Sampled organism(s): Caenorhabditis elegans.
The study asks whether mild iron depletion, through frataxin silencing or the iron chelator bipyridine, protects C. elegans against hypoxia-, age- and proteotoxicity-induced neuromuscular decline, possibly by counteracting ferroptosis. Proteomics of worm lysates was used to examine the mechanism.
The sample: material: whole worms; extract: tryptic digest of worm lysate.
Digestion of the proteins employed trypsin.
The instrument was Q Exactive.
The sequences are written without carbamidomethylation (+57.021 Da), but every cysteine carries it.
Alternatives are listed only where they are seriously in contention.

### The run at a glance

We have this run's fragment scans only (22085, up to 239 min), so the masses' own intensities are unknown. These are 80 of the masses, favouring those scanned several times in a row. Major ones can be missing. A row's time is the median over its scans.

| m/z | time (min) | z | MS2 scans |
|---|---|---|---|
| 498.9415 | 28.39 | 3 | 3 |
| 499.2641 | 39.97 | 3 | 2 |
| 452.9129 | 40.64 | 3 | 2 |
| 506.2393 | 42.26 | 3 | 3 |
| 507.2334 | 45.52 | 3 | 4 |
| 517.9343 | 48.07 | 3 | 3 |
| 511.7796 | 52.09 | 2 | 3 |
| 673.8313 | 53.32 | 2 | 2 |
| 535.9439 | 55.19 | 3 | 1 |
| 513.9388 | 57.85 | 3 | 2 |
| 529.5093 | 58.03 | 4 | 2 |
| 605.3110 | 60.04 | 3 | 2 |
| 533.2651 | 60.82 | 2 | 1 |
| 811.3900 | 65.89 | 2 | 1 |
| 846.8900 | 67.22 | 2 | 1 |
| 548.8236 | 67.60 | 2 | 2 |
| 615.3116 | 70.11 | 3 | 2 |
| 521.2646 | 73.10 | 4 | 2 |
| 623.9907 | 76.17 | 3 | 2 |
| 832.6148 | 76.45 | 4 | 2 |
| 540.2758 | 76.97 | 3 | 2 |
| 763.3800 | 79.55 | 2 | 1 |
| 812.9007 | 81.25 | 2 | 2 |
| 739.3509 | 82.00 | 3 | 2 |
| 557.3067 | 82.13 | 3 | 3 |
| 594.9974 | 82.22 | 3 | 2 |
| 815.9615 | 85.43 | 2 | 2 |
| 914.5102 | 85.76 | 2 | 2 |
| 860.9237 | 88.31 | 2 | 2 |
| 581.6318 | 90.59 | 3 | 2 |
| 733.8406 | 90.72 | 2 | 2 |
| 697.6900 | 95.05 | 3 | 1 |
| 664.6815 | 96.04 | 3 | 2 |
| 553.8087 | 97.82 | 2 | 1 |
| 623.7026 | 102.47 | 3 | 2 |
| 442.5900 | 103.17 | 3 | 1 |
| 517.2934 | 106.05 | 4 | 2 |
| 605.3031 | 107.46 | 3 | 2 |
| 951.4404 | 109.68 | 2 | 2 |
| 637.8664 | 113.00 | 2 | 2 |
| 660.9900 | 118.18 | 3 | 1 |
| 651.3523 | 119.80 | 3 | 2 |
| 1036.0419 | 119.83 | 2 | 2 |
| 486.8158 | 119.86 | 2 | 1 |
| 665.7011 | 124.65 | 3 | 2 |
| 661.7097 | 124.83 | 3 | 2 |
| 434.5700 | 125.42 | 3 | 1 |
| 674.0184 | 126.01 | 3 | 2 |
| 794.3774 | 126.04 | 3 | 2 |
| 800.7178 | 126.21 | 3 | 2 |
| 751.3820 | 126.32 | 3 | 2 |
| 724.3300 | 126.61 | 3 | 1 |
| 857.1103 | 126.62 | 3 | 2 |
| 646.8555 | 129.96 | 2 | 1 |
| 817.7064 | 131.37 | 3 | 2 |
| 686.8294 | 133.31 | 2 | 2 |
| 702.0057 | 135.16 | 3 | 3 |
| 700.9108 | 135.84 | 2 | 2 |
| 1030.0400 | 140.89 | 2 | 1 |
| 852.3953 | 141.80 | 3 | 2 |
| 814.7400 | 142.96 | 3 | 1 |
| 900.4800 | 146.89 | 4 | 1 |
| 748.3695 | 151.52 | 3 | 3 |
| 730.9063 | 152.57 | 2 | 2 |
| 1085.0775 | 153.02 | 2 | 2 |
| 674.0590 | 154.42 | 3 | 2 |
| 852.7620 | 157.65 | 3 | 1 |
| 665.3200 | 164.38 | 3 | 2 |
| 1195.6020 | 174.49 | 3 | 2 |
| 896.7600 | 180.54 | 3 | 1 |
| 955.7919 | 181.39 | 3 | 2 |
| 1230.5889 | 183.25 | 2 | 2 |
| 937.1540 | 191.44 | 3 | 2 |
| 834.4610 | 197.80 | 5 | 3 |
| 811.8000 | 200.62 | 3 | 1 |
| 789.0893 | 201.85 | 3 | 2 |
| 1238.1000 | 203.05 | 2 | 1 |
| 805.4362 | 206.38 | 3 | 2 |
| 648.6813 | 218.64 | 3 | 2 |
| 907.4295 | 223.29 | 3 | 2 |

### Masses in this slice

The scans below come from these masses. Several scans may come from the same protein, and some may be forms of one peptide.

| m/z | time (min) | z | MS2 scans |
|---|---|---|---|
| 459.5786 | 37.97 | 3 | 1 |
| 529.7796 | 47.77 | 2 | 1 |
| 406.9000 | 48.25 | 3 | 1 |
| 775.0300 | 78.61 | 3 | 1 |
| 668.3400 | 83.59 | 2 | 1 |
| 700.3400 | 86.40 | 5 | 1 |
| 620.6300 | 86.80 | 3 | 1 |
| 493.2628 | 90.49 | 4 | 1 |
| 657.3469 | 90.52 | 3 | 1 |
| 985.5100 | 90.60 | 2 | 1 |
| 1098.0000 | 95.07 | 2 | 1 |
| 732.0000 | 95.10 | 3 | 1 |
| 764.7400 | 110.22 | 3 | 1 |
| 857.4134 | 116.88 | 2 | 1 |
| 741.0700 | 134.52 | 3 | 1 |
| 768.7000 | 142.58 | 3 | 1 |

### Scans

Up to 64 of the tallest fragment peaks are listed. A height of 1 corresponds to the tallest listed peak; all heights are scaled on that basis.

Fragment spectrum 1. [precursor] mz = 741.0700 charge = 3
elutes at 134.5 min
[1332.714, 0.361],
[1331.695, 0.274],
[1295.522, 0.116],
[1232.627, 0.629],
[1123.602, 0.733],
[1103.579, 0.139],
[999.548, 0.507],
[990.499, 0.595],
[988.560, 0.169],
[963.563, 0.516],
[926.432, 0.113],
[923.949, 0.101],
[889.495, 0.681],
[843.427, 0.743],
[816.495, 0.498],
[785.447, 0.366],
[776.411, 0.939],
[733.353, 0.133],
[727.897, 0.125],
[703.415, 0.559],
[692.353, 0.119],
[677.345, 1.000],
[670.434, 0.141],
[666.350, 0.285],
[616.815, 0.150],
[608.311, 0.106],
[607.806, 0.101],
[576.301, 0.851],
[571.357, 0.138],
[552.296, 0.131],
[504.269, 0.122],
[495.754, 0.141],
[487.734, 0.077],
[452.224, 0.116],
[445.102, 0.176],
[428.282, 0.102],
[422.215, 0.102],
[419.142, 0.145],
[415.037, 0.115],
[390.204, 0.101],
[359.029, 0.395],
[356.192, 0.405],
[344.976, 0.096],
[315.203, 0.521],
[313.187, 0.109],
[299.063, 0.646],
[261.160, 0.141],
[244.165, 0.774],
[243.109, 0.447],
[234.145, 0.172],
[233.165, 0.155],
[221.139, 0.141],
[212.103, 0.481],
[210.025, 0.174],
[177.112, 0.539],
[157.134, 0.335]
Marked peaks: [(233.17, "int FL-28"), (234.15, "y_2"), (261.16, "int FL"), (315.20, "y_3-18"), (390.20, "int FLE"), (422.22, "b_8^2+"), (495.75, "b_9^2+"), (552.30, "b_10^2+"), (576.30, "y_6"), (607.81, "b_11-18^2+"), (608.31, "b_11-17^2+"), (616.82, "b_11^2+"), (666.35, "b_12^2+"), (677.35, "y_7"), (776.41, "y_8"), (843.43, "b_8"), (889.50, "y_9"), (988.56, "y_10"), (990.50, "b_9"), (1103.58, "b_10"), (1232.63, "b_11"), (1331.70, "b_12")]
Best match: IRSENGSVFLEVIVTGADVSK with an M+1 precursor [good, 90%]
From: Ig-like domain-containing protein (zig-12, Q21465)

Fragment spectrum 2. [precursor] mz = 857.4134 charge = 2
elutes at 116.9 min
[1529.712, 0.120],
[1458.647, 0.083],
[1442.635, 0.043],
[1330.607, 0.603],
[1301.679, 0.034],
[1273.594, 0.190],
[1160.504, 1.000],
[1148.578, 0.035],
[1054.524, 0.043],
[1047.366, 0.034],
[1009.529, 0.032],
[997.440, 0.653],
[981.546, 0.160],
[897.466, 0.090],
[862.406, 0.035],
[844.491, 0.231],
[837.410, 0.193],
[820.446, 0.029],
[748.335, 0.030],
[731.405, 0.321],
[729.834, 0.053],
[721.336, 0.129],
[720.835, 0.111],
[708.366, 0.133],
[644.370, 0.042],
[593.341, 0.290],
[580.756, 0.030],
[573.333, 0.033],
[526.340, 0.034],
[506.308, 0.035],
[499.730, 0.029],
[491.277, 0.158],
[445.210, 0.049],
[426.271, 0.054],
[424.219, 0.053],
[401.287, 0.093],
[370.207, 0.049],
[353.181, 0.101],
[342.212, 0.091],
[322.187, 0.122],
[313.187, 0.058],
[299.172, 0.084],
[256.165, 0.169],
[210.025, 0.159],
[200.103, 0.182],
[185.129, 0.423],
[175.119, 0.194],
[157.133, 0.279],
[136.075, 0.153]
Marked peaks: [(136.08, "imm Y"), (157.13, "a_2"), (175.12, "y_1"), (185.13, "b_2"), (200.10, "int AQ"), (256.17, "b_3"), (299.17, "int QGL"), (313.19, "int LAQ"), (322.19, "y_2"), (370.21, "int LAQG"), (424.22, "b_5-17"), (506.31, "y_4"), (580.76, "y_9^2+"), (593.34, "y_5"), (708.37, "y_6"), (720.84, "y_12-18^2+"), (721.34, "y_12-18^2+ isotope"), (729.83, "y_12^2+"), (837.41, "y_7"), (997.44, "y_8"), (1160.50, "y_9"), (1273.59, "y_10"), (1330.61, "y_11"), (1529.71, "y_13")]
Best match: ALAQGLYCEDSALFR [firm, 99%]
From: Deoxyhypusine hydroxylase (dohh-1, Q17949)

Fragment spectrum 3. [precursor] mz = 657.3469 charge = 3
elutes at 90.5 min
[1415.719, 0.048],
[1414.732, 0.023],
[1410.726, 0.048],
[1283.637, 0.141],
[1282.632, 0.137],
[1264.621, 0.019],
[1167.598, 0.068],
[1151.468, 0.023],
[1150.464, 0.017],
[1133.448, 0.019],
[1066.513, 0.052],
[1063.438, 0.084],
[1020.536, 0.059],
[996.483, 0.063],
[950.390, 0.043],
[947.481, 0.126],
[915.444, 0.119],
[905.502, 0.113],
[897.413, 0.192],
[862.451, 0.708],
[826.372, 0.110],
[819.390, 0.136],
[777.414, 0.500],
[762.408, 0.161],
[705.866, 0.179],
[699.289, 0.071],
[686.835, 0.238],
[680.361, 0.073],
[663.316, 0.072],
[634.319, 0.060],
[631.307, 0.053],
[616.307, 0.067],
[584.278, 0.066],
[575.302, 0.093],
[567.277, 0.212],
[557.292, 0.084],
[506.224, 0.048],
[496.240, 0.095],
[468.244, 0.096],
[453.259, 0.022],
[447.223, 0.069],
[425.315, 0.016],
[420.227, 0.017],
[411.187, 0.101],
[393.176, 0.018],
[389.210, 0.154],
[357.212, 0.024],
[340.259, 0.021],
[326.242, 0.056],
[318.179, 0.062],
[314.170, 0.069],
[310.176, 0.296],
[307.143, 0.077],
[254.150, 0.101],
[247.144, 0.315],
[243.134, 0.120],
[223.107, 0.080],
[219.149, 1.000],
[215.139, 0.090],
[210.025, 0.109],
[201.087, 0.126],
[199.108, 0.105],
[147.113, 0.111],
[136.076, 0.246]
Marked peaks: [(136.08, "imm Y"), (147.11, "y_1"), (201.09, "int AE"), (215.14, "int EI-28"), (219.15, "a_2"), (243.13, "int EI"), (247.14, "b_2"), (310.18, "y_2"), (314.17, "int AEI"), (318.18, "b_3"), (357.21, "int IKD"), (389.21, "y_7^2+"), (447.22, "b_4"), (453.26, "y_8^2+"), (468.24, "int PLAGE"), (496.24, "y_4"), (506.22, "int KDFD"), (567.28, "y_5"), (575.30, "y_10-18^2+"), (631.31, "int PLAGEY"), (680.36, "y_6"), (705.87, "y_12^2+"), (762.41, "y_13^2+"), (777.41, "y_7"), (862.45, "y_15^2+"), (905.50, "y_8"), (1020.54, "y_9"), (1167.60, "y_10"), (1264.62, "y_11-18"), (1282.63, "y_11"), (1283.64, "y_11 isotope"), (1410.73, "y_12")]
Best match: FVAEIKDFDKPLAGEYK [firm, 99%]
From: Ig-like domain-containing protein (zig-12, Q21465)

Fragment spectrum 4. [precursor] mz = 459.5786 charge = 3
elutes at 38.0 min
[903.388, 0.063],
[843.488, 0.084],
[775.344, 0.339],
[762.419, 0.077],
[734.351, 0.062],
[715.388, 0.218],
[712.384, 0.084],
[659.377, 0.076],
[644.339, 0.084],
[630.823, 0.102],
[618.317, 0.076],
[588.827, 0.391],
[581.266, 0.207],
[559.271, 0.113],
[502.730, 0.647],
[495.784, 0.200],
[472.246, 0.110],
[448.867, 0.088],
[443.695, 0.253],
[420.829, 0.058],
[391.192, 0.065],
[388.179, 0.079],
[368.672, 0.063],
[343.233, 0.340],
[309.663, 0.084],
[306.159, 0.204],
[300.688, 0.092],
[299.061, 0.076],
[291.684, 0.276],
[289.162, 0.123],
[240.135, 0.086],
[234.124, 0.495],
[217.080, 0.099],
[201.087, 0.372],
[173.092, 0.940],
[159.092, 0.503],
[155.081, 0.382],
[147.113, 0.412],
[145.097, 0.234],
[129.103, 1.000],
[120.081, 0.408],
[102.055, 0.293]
Marked peaks: [(102.06, "imm E"), (120.08, "imm F"), (129.10, "y_1-18"), (147.11, "y_1"), (159.09, "imm W"), (173.09, "a_2"), (201.09, "b_2"), (291.68, "y_5-18^2+"), (300.69, "y_5^2+"), (343.23, "y_3"), (495.78, "y_8^2+"), (588.83, "y_9^2+"), (644.34, "y_10-18^2+"), (715.39, "y_6"), (843.49, "y_7")]
Best match: AEWFKDEKPVK [firm, 99%]
From: Ig-like domain-containing protein (zig-12, Q21465)

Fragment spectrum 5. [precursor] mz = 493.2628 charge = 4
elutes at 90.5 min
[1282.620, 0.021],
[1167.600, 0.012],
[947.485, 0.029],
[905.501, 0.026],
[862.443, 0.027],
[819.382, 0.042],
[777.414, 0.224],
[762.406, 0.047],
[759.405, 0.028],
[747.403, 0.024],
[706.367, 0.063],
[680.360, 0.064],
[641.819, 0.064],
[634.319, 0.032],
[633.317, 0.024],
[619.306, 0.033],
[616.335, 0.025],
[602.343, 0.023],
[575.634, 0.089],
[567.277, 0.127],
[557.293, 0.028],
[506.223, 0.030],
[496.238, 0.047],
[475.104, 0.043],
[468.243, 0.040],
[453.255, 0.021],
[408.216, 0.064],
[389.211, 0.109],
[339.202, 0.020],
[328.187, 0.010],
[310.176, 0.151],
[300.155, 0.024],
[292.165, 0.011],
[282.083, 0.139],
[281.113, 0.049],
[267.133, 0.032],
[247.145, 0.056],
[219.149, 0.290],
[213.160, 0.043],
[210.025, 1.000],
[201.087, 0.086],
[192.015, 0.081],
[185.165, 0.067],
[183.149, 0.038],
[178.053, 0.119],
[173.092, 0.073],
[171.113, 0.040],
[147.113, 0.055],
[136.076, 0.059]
The same neutral mass as scan 3, in a different charge state and at about the same time. Recurring here: that scan's y_7, y_7^2+, y_8, y_8^2+, y_10, y_11, y_13^2+ and y_15^2+.
Marked peaks: [(136.08, "imm Y"), (147.11, "y_1"), (219.15, "a_2"), (247.15, "b_2"), (292.17, "y_2-18"), (300.16, "int VAE"), (310.18, "y_2"), (339.20, "int PLAG"), (389.21, "y_7^2+"), (453.26, "y_8^2+"), (468.24, "int PLAGE"), (496.24, "y_4"), (506.22, "int KDFD"), (567.28, "y_5"), (641.82, "y_11^2+"), (680.36, "y_6"), (759.41, "y_7-18"), (762.41, "y_13^2+"), (777.41, "y_7"), (862.44, "y_15^2+"), (905.50, "y_8"), (1167.60, "y_10"), (1282.62, "y_11")]
Best match: FVAEIKDFDKPLAGEYK [firm, 99%]
From: Ig-like domain-containing protein (zig-12, Q21465)

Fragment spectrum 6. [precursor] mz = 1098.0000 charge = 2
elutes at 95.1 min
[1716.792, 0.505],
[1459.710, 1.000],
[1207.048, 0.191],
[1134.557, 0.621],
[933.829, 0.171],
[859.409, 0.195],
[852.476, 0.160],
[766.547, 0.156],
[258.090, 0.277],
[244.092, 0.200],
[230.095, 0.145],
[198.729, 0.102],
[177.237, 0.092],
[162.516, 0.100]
Marked peaks: [(230.10, "int PC-28"), (244.09, "int QD"), (258.09, "int PC"), (1134.56, "y_10"), (1459.71, "y_13"), (1716.79, "y_15")]
Best match: YAQDPCPEVSETCQIALGR with an M+1 precursor [tentative, 60%]
From: Deoxyhypusine hydroxylase (dohh-1, Q17949), if the peptide is right

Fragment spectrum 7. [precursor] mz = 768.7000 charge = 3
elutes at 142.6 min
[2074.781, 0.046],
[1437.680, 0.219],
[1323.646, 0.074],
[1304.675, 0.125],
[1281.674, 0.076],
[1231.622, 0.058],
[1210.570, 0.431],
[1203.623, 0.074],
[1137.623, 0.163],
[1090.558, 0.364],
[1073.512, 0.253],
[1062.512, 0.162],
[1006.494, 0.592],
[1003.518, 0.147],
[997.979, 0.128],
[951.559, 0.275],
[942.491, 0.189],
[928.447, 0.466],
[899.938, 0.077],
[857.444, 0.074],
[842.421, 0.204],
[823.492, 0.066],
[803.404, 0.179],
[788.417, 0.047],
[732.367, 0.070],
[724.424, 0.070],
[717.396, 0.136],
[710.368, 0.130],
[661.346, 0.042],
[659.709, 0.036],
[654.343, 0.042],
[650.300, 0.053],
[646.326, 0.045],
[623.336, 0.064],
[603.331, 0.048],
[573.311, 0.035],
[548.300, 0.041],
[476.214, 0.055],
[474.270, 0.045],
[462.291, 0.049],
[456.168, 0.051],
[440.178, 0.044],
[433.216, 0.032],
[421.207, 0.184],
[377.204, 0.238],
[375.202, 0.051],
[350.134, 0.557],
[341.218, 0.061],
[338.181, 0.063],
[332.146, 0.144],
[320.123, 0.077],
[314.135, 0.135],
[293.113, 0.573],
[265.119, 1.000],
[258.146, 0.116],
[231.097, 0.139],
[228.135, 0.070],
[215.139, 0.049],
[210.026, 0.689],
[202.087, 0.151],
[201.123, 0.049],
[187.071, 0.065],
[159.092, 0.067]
Marked peaks: [(187.07, "int EG"), (201.12, "int VT"), (228.14, "int NI"), (231.10, "int TE"), (258.15, "y_2-18"), (265.12, "a_2"), (293.11, "b_2"), (320.12, "int GDF"), (350.13, "b_3"), (377.20, "y_3"), (474.27, "int FVNI"), (476.21, "int DFVN"), (623.34, "y_5"), (710.37, "y_6"), (842.42, "y_14^2+"), (857.44, "y_7"), (899.94, "y_15^2+"), (928.45, "y_16^2+"), (997.98, "y_18-17^2+"), (1006.49, "y_18^2+"), (1062.51, "y_19-17^2+"), (1073.51, "y_9"), (1210.57, "y_10"), (1323.65, "y_11"), (1437.68, "y_12")]
Best match: YEGVGDFVNIHTDFSFVTEK [firm, 99%]
From: DUF4440 domain-containing protein (CELE_T02D1.8, G5ECA7)

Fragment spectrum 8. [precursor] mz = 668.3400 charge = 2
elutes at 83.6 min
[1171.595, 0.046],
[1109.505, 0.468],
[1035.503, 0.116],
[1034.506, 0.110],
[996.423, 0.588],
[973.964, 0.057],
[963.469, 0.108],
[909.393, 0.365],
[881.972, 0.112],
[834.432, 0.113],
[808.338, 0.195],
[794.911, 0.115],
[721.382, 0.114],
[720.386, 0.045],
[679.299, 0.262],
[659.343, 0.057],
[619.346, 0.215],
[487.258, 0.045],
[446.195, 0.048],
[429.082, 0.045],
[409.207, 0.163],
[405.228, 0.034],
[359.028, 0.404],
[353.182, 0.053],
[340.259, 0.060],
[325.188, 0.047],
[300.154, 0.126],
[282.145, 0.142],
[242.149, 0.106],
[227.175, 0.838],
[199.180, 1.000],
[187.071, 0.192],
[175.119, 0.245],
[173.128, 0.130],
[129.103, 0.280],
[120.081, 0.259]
Marked peaks: [(175.12, "y_1"), (199.18, "a_2"), (227.18, "b_2"), (340.26, "b_3"), (405.23, "y_3"), (446.20, "y_7-18^2+"), (659.34, "prec-18^2+"), (679.30, "y_5"), (808.34, "y_6"), (909.39, "y_7"), (996.42, "y_8"), (1109.51, "y_9")]
Best match: LLLSTENCMVR [firm, 99%]
From: Deoxyhypusine hydroxylase (dohh-1, Q17949)

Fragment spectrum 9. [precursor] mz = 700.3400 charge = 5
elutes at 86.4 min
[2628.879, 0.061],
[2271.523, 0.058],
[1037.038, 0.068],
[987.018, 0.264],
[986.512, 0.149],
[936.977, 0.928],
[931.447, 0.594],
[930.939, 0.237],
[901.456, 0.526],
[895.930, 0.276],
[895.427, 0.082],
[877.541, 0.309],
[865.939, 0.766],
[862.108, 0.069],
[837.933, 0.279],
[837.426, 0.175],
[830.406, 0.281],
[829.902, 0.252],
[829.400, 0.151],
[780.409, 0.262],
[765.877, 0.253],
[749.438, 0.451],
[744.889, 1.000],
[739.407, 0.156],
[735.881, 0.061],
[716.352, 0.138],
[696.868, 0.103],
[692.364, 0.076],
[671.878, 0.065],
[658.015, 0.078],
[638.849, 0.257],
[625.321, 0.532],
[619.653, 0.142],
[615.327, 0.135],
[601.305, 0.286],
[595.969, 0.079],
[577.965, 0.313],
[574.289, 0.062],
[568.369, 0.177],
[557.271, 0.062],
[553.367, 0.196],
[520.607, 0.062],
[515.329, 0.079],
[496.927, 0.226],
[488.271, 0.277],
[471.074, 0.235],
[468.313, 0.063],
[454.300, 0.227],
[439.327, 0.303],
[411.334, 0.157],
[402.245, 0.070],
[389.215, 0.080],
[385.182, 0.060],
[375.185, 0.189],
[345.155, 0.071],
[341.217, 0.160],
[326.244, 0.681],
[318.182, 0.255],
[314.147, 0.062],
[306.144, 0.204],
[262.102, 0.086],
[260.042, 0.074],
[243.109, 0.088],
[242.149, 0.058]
Marked peaks: [(242.15, "int VAA"), (243.11, "int AGN"), (314.15, "int AAGN"), (318.18, "b_3"), (341.22, "int IVQ"), (389.22, "b_4"), (402.25, "y_3"), (488.27, "y_8-17^2+"), (496.93, "y_12^3+"), (515.33, "y_4"), (520.61, "y_13^3+"), (557.27, "b_6-17"), (574.29, "b_6"), (601.31, "y_16^3+"), (638.85, "y_10^2+"), (658.02, "y_18^3+"), (735.88, "y_12-18^2+"), (744.89, "y_12^2+"), (749.44, "y_6"), (780.41, "y_13^2+"), (837.43, "y_14^2+"), (837.93, "y_14^2+ isotope"), (865.94, "y_15^2+"), (877.54, "y_7"), (901.46, "y_16^2+"), (936.98, "y_17^2+"), (986.51, "y_18^2+"), (987.02, "y_18^2+ isotope"), (1037.04, "y_19^2+")]
Best match: AVFANADGENSSNFTVAAGNAPDFHDKPHIVQR with an M+1 precursor [fair, 75%]; else AVFANADGEN(deam)SSNFTVAAGNAPDFHDKPHIVQR [speculative, 10%]; else AVFANADGENSSN(deam)FTVAAGNAPDFHDKPHIVQR [speculative, 10%]
From: Ig-like domain-containing protein (zig-12, Q21465)

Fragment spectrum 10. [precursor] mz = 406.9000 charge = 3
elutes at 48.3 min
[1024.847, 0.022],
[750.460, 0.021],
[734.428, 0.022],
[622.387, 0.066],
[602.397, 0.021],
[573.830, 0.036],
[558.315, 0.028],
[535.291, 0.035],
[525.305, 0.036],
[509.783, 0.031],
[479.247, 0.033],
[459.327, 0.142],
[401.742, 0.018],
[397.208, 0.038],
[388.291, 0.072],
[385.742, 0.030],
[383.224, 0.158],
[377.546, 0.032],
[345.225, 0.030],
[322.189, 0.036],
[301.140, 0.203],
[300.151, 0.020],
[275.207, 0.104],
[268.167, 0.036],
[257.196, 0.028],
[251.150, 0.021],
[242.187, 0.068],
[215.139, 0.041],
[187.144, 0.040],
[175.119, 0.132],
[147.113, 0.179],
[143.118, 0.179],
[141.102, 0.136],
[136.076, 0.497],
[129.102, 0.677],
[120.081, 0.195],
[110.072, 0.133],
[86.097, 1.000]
Marked peaks: [(86.10, "imm L/I"), (129.10, "y_1-18"), (136.08, "imm Y"), (141.10, "a_2"), (147.11, "y_1"), (242.19, "int IK"), (257.20, "y_2-18"), (268.17, "int PGL"), (275.21, "y_2"), (388.29, "y_3"), (397.21, "int PGLE"), (459.33, "y_4"), (525.31, "y_9^2+"), (573.83, "y_10^2+"), (622.39, "y_5"), (750.46, "y_6")]
Best match: APGLEQYAIKK with an M+1 precursor [good, 90%]
From: T-complex protein 1 subunit theta (cct-8, Q9N358)

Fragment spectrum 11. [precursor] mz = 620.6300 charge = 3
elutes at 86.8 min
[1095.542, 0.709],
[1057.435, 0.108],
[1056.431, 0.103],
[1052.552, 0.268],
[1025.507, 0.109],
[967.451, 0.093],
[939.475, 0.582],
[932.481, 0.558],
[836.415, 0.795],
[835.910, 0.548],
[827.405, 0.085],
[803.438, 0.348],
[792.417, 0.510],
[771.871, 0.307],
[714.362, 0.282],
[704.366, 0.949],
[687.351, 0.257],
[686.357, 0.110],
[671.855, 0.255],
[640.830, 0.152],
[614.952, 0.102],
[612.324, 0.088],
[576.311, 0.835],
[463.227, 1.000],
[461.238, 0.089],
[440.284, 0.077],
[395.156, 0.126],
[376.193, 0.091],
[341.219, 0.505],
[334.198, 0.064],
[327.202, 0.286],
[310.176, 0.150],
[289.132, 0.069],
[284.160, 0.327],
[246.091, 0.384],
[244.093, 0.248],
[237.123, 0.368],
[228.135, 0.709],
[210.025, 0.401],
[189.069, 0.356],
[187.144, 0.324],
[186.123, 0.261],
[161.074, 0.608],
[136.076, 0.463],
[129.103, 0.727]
Marked peaks: [(136.08, "imm Y"), (161.07, "a_2"), (186.12, "int GK"), (189.07, "b_2"), (228.14, "int VQ"), (244.09, "int GAD"), (246.09, "b_3"), (341.22, "int VQI"), (376.19, "y_3"), (463.23, "y_4"), (576.31, "y_5"), (612.32, "y_10^2+"), (640.83, "y_11^2+"), (686.36, "y_6-18"), (687.35, "y_6-17"), (704.37, "y_6"), (714.36, "y_12^2+"), (771.87, "y_13^2+"), (803.44, "y_7"), (827.41, "y_15-17^2+"), (835.91, "y_15^2+"), (836.42, "y_15^2+ isotope"), (932.48, "y_8"), (1095.54, "y_9")]
Best match: GMGADFGKYEVQISNSR with an M+1 precursor [firm, 99%]
From: DUF4440 domain-containing protein (CELE_T02D1.8, G5ECA7)

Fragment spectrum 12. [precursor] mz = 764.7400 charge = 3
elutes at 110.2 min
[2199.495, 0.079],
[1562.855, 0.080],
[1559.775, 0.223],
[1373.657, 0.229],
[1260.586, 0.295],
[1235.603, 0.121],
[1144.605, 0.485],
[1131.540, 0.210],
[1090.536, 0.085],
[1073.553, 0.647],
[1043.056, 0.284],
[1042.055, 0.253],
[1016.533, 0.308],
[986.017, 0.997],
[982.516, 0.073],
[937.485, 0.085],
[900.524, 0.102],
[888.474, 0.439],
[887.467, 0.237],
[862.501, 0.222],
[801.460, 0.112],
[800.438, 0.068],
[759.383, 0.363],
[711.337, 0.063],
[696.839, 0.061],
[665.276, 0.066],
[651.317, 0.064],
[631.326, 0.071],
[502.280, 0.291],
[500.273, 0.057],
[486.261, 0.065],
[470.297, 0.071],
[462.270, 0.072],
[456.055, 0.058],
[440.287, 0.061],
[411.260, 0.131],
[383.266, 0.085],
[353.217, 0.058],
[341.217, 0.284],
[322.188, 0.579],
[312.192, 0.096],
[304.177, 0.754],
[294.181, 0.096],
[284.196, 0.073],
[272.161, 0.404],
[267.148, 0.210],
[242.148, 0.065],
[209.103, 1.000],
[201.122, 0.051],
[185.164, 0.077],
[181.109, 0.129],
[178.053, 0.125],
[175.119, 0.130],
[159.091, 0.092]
Marked peaks: [(175.12, "y_1"), (181.11, "a_2"), (201.12, "b_4-18^2+"), (209.10, "b_2"), (294.18, "int IPT-18"), (304.18, "b_3-18"), (312.19, "int IPT"), (322.19, "b_3"), (411.26, "int PTLV"), (502.28, "y_4"), (631.33, "y_5"), (759.38, "y_6"), (801.46, "b_8-18"), (887.47, "y_7"), (888.47, "y_7 isotope"), (900.52, "b_9-18"), (1016.53, "y_8"), (1042.06, "y_18^2+"), (1131.54, "y_9"), (1260.59, "y_10"), (1373.66, "y_11"), (1559.78, "y_13")]
Best match: HAIPTLVSVLEDEKQEPMVR with an M+1 precursor [firm, 99%]
From: Deoxyhypusine hydroxylase (dohh-1, Q17949)

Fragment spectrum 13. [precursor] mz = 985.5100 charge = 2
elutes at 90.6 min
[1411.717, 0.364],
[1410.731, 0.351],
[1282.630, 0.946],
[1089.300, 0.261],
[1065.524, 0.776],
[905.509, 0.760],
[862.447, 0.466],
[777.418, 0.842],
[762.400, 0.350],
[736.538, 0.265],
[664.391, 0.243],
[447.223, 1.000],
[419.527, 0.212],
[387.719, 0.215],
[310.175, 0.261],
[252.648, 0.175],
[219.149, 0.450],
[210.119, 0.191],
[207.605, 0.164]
The same neutral mass as scan 3, at another charge and at about the same time. The peaks in common include scan 3's b_4, y_2, y_7, y_8, y_11, y_12, y_13^2+ and y_15^2+.
Marked peaks: [(219.15, "a_2"), (310.18, "y_2"), (447.22, "b_4"), (762.40, "y_13^2+"), (777.42, "y_7"), (862.45, "y_15^2+"), (905.51, "y_8"), (1065.52, "b_9"), (1282.63, "y_11"), (1410.73, "y_12")]
Best match: FVAEIKDFDKPLAGEYK [good, 90%]
From: Ig-like domain-containing protein (zig-12, Q21465)

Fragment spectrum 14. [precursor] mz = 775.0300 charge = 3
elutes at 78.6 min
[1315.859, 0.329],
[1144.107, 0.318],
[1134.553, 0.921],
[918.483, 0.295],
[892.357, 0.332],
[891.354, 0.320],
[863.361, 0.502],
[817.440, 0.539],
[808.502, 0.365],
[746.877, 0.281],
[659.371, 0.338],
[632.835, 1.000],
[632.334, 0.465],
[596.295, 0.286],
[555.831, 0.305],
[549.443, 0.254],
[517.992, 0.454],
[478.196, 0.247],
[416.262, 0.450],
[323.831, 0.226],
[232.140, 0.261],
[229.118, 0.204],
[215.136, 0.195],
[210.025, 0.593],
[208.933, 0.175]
Marked peaks: [(232.14, "y_2"), (416.26, "y_4"), (478.20, "int YAQD"), (817.44, "y_7"), (863.36, "b_7"), (918.48, "y_8"), (1134.55, "y_10")]
Best match: KYAQDPCPEVSETCQIALGR with an M+1 precursor [good, 85%]
From: Deoxyhypusine hydroxylase (dohh-1, Q17949)

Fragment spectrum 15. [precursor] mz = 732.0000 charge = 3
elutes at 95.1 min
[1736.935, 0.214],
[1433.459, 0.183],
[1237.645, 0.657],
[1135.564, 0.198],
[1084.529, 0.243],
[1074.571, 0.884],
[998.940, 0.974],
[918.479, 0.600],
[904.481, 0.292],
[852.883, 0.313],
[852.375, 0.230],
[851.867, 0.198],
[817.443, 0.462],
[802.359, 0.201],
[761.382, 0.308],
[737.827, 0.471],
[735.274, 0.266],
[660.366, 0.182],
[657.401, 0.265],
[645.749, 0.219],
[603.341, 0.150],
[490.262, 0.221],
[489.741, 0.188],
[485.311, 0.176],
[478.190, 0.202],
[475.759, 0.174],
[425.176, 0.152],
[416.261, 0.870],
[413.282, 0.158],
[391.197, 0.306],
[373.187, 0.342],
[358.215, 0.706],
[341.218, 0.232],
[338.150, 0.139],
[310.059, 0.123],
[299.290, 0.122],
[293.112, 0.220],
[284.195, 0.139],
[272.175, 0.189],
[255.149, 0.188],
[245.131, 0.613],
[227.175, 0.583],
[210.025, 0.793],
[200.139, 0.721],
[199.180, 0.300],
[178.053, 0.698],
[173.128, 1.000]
Marked peaks: [(416.26, "y_4"), (478.19, "b_4"), (657.40, "y_6"), (735.27, "b_6"), (918.48, "y_8")]
Best match: YAQDPCPEVSETCQIALGR [good, 90%]
From: Deoxyhypusine hydroxylase (dohh-1, Q17949)

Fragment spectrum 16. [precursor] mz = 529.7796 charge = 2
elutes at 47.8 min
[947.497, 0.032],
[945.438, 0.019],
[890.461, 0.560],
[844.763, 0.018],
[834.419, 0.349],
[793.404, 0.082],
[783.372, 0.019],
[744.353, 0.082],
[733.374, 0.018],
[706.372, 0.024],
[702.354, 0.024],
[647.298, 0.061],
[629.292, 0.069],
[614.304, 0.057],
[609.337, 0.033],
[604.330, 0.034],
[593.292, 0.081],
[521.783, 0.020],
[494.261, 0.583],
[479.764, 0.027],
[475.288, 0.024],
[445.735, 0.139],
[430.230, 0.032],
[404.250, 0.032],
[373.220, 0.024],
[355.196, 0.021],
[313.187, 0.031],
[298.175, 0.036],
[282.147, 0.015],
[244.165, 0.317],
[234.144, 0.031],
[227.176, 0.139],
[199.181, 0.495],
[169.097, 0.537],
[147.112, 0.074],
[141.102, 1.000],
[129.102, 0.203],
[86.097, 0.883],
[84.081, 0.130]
Marked peaks: [(84.08, "imm K-17"), (86.10, "imm L/I"), (129.10, "y_1-18"), (141.10, "a_2"), (147.11, "y_1"), (169.10, "b_2"), (244.17, "y_2"), (282.15, "int PPS"), (298.18, "int PSI"), (355.20, "y_3-18"), (430.23, "y_4"), (445.74, "y_8^2+"), (494.26, "y_9^2+"), (593.29, "y_5"), (647.30, "int PSIYGE"), (706.37, "y_6"), (793.40, "y_7"), (890.46, "y_8")]
Best match: APPSIYGEPK [firm, 99%]
From: Ig-like domain-containing protein (zig-12, Q21465)

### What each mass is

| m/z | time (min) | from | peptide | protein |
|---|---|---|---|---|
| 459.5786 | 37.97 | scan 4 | AEWFKDEKPVK | zig-12 |
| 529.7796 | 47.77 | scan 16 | APPSIYGEPK | zig-12 |
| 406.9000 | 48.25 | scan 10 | APGLEQYAIKK with an M+1 precursor | cct-8 |
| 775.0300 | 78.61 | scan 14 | KYAQDPCPEVSETCQIALGR with an M+1 precursor | dohh-1 |
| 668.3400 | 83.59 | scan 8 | LLLSTENCMVR | dohh-1 |
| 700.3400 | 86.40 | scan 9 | AVFANADGENSSNFTVAAGNAPDFHDKPHIVQR with an M+1 precursor (uncertain) | zig-12 |
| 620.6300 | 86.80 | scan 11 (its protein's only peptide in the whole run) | GMGADFGKYEVQISNSR with an M+1 precursor | DUF4440 domain-containing protein (G5ECA7) (rests on one peptide) |
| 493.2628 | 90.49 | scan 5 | FVAEIKDFDKPLAGEYK | zig-12 |
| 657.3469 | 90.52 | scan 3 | FVAEIKDFDKPLAGEYK | zig-12 |
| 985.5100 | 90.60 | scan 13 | FVAEIKDFDKPLAGEYK | zig-12 |
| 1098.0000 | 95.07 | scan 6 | YAQDPCPEVSETCQIALGR with an M+1 precursor (uncertain) | dohh-1, if the peptide is right |
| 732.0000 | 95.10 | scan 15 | YAQDPCPEVSETCQIALGR | dohh-1 |
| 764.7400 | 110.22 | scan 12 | HAIPTLVSVLEDEKQEPMVR with an M+1 precursor | dohh-1 |
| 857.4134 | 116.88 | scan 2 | ALAQGLYCEDSALFR | dohh-1 |
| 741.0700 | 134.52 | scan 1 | IRSENGSVFLEVIVTGADVSK with an M+1 precursor | zig-12 |
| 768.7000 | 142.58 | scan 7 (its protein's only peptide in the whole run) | YEGVGDFVNIHTDFSFVTEK | DUF4440 domain-containing protein (G5ECA7) (rests on one peptide) |

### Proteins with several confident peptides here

- Scans 1, 3, 4, 5, 9, 13 and 16: 5 peptides of Ig-like domain-containing protein (zig-12, Q21465). These scans cover residues 2-32, 62-111 and 131-141 of its 197 residues.
- Scans 2, 8, 12, 14 and 15: 5 peptides of Deoxyhypusine hydroxylase (dohh-1, Q17949). These scans cover residues 74-93, 114-133, 197-211 and 234-244 of its 298 residues. Scan 6 may belong here too.
- Scans 7 and 11: 2 peptides of DUF4440 domain-containing protein (CELE_T02D1.8, G5ECA7). These scans cover residues 61-97 of its 125 residues.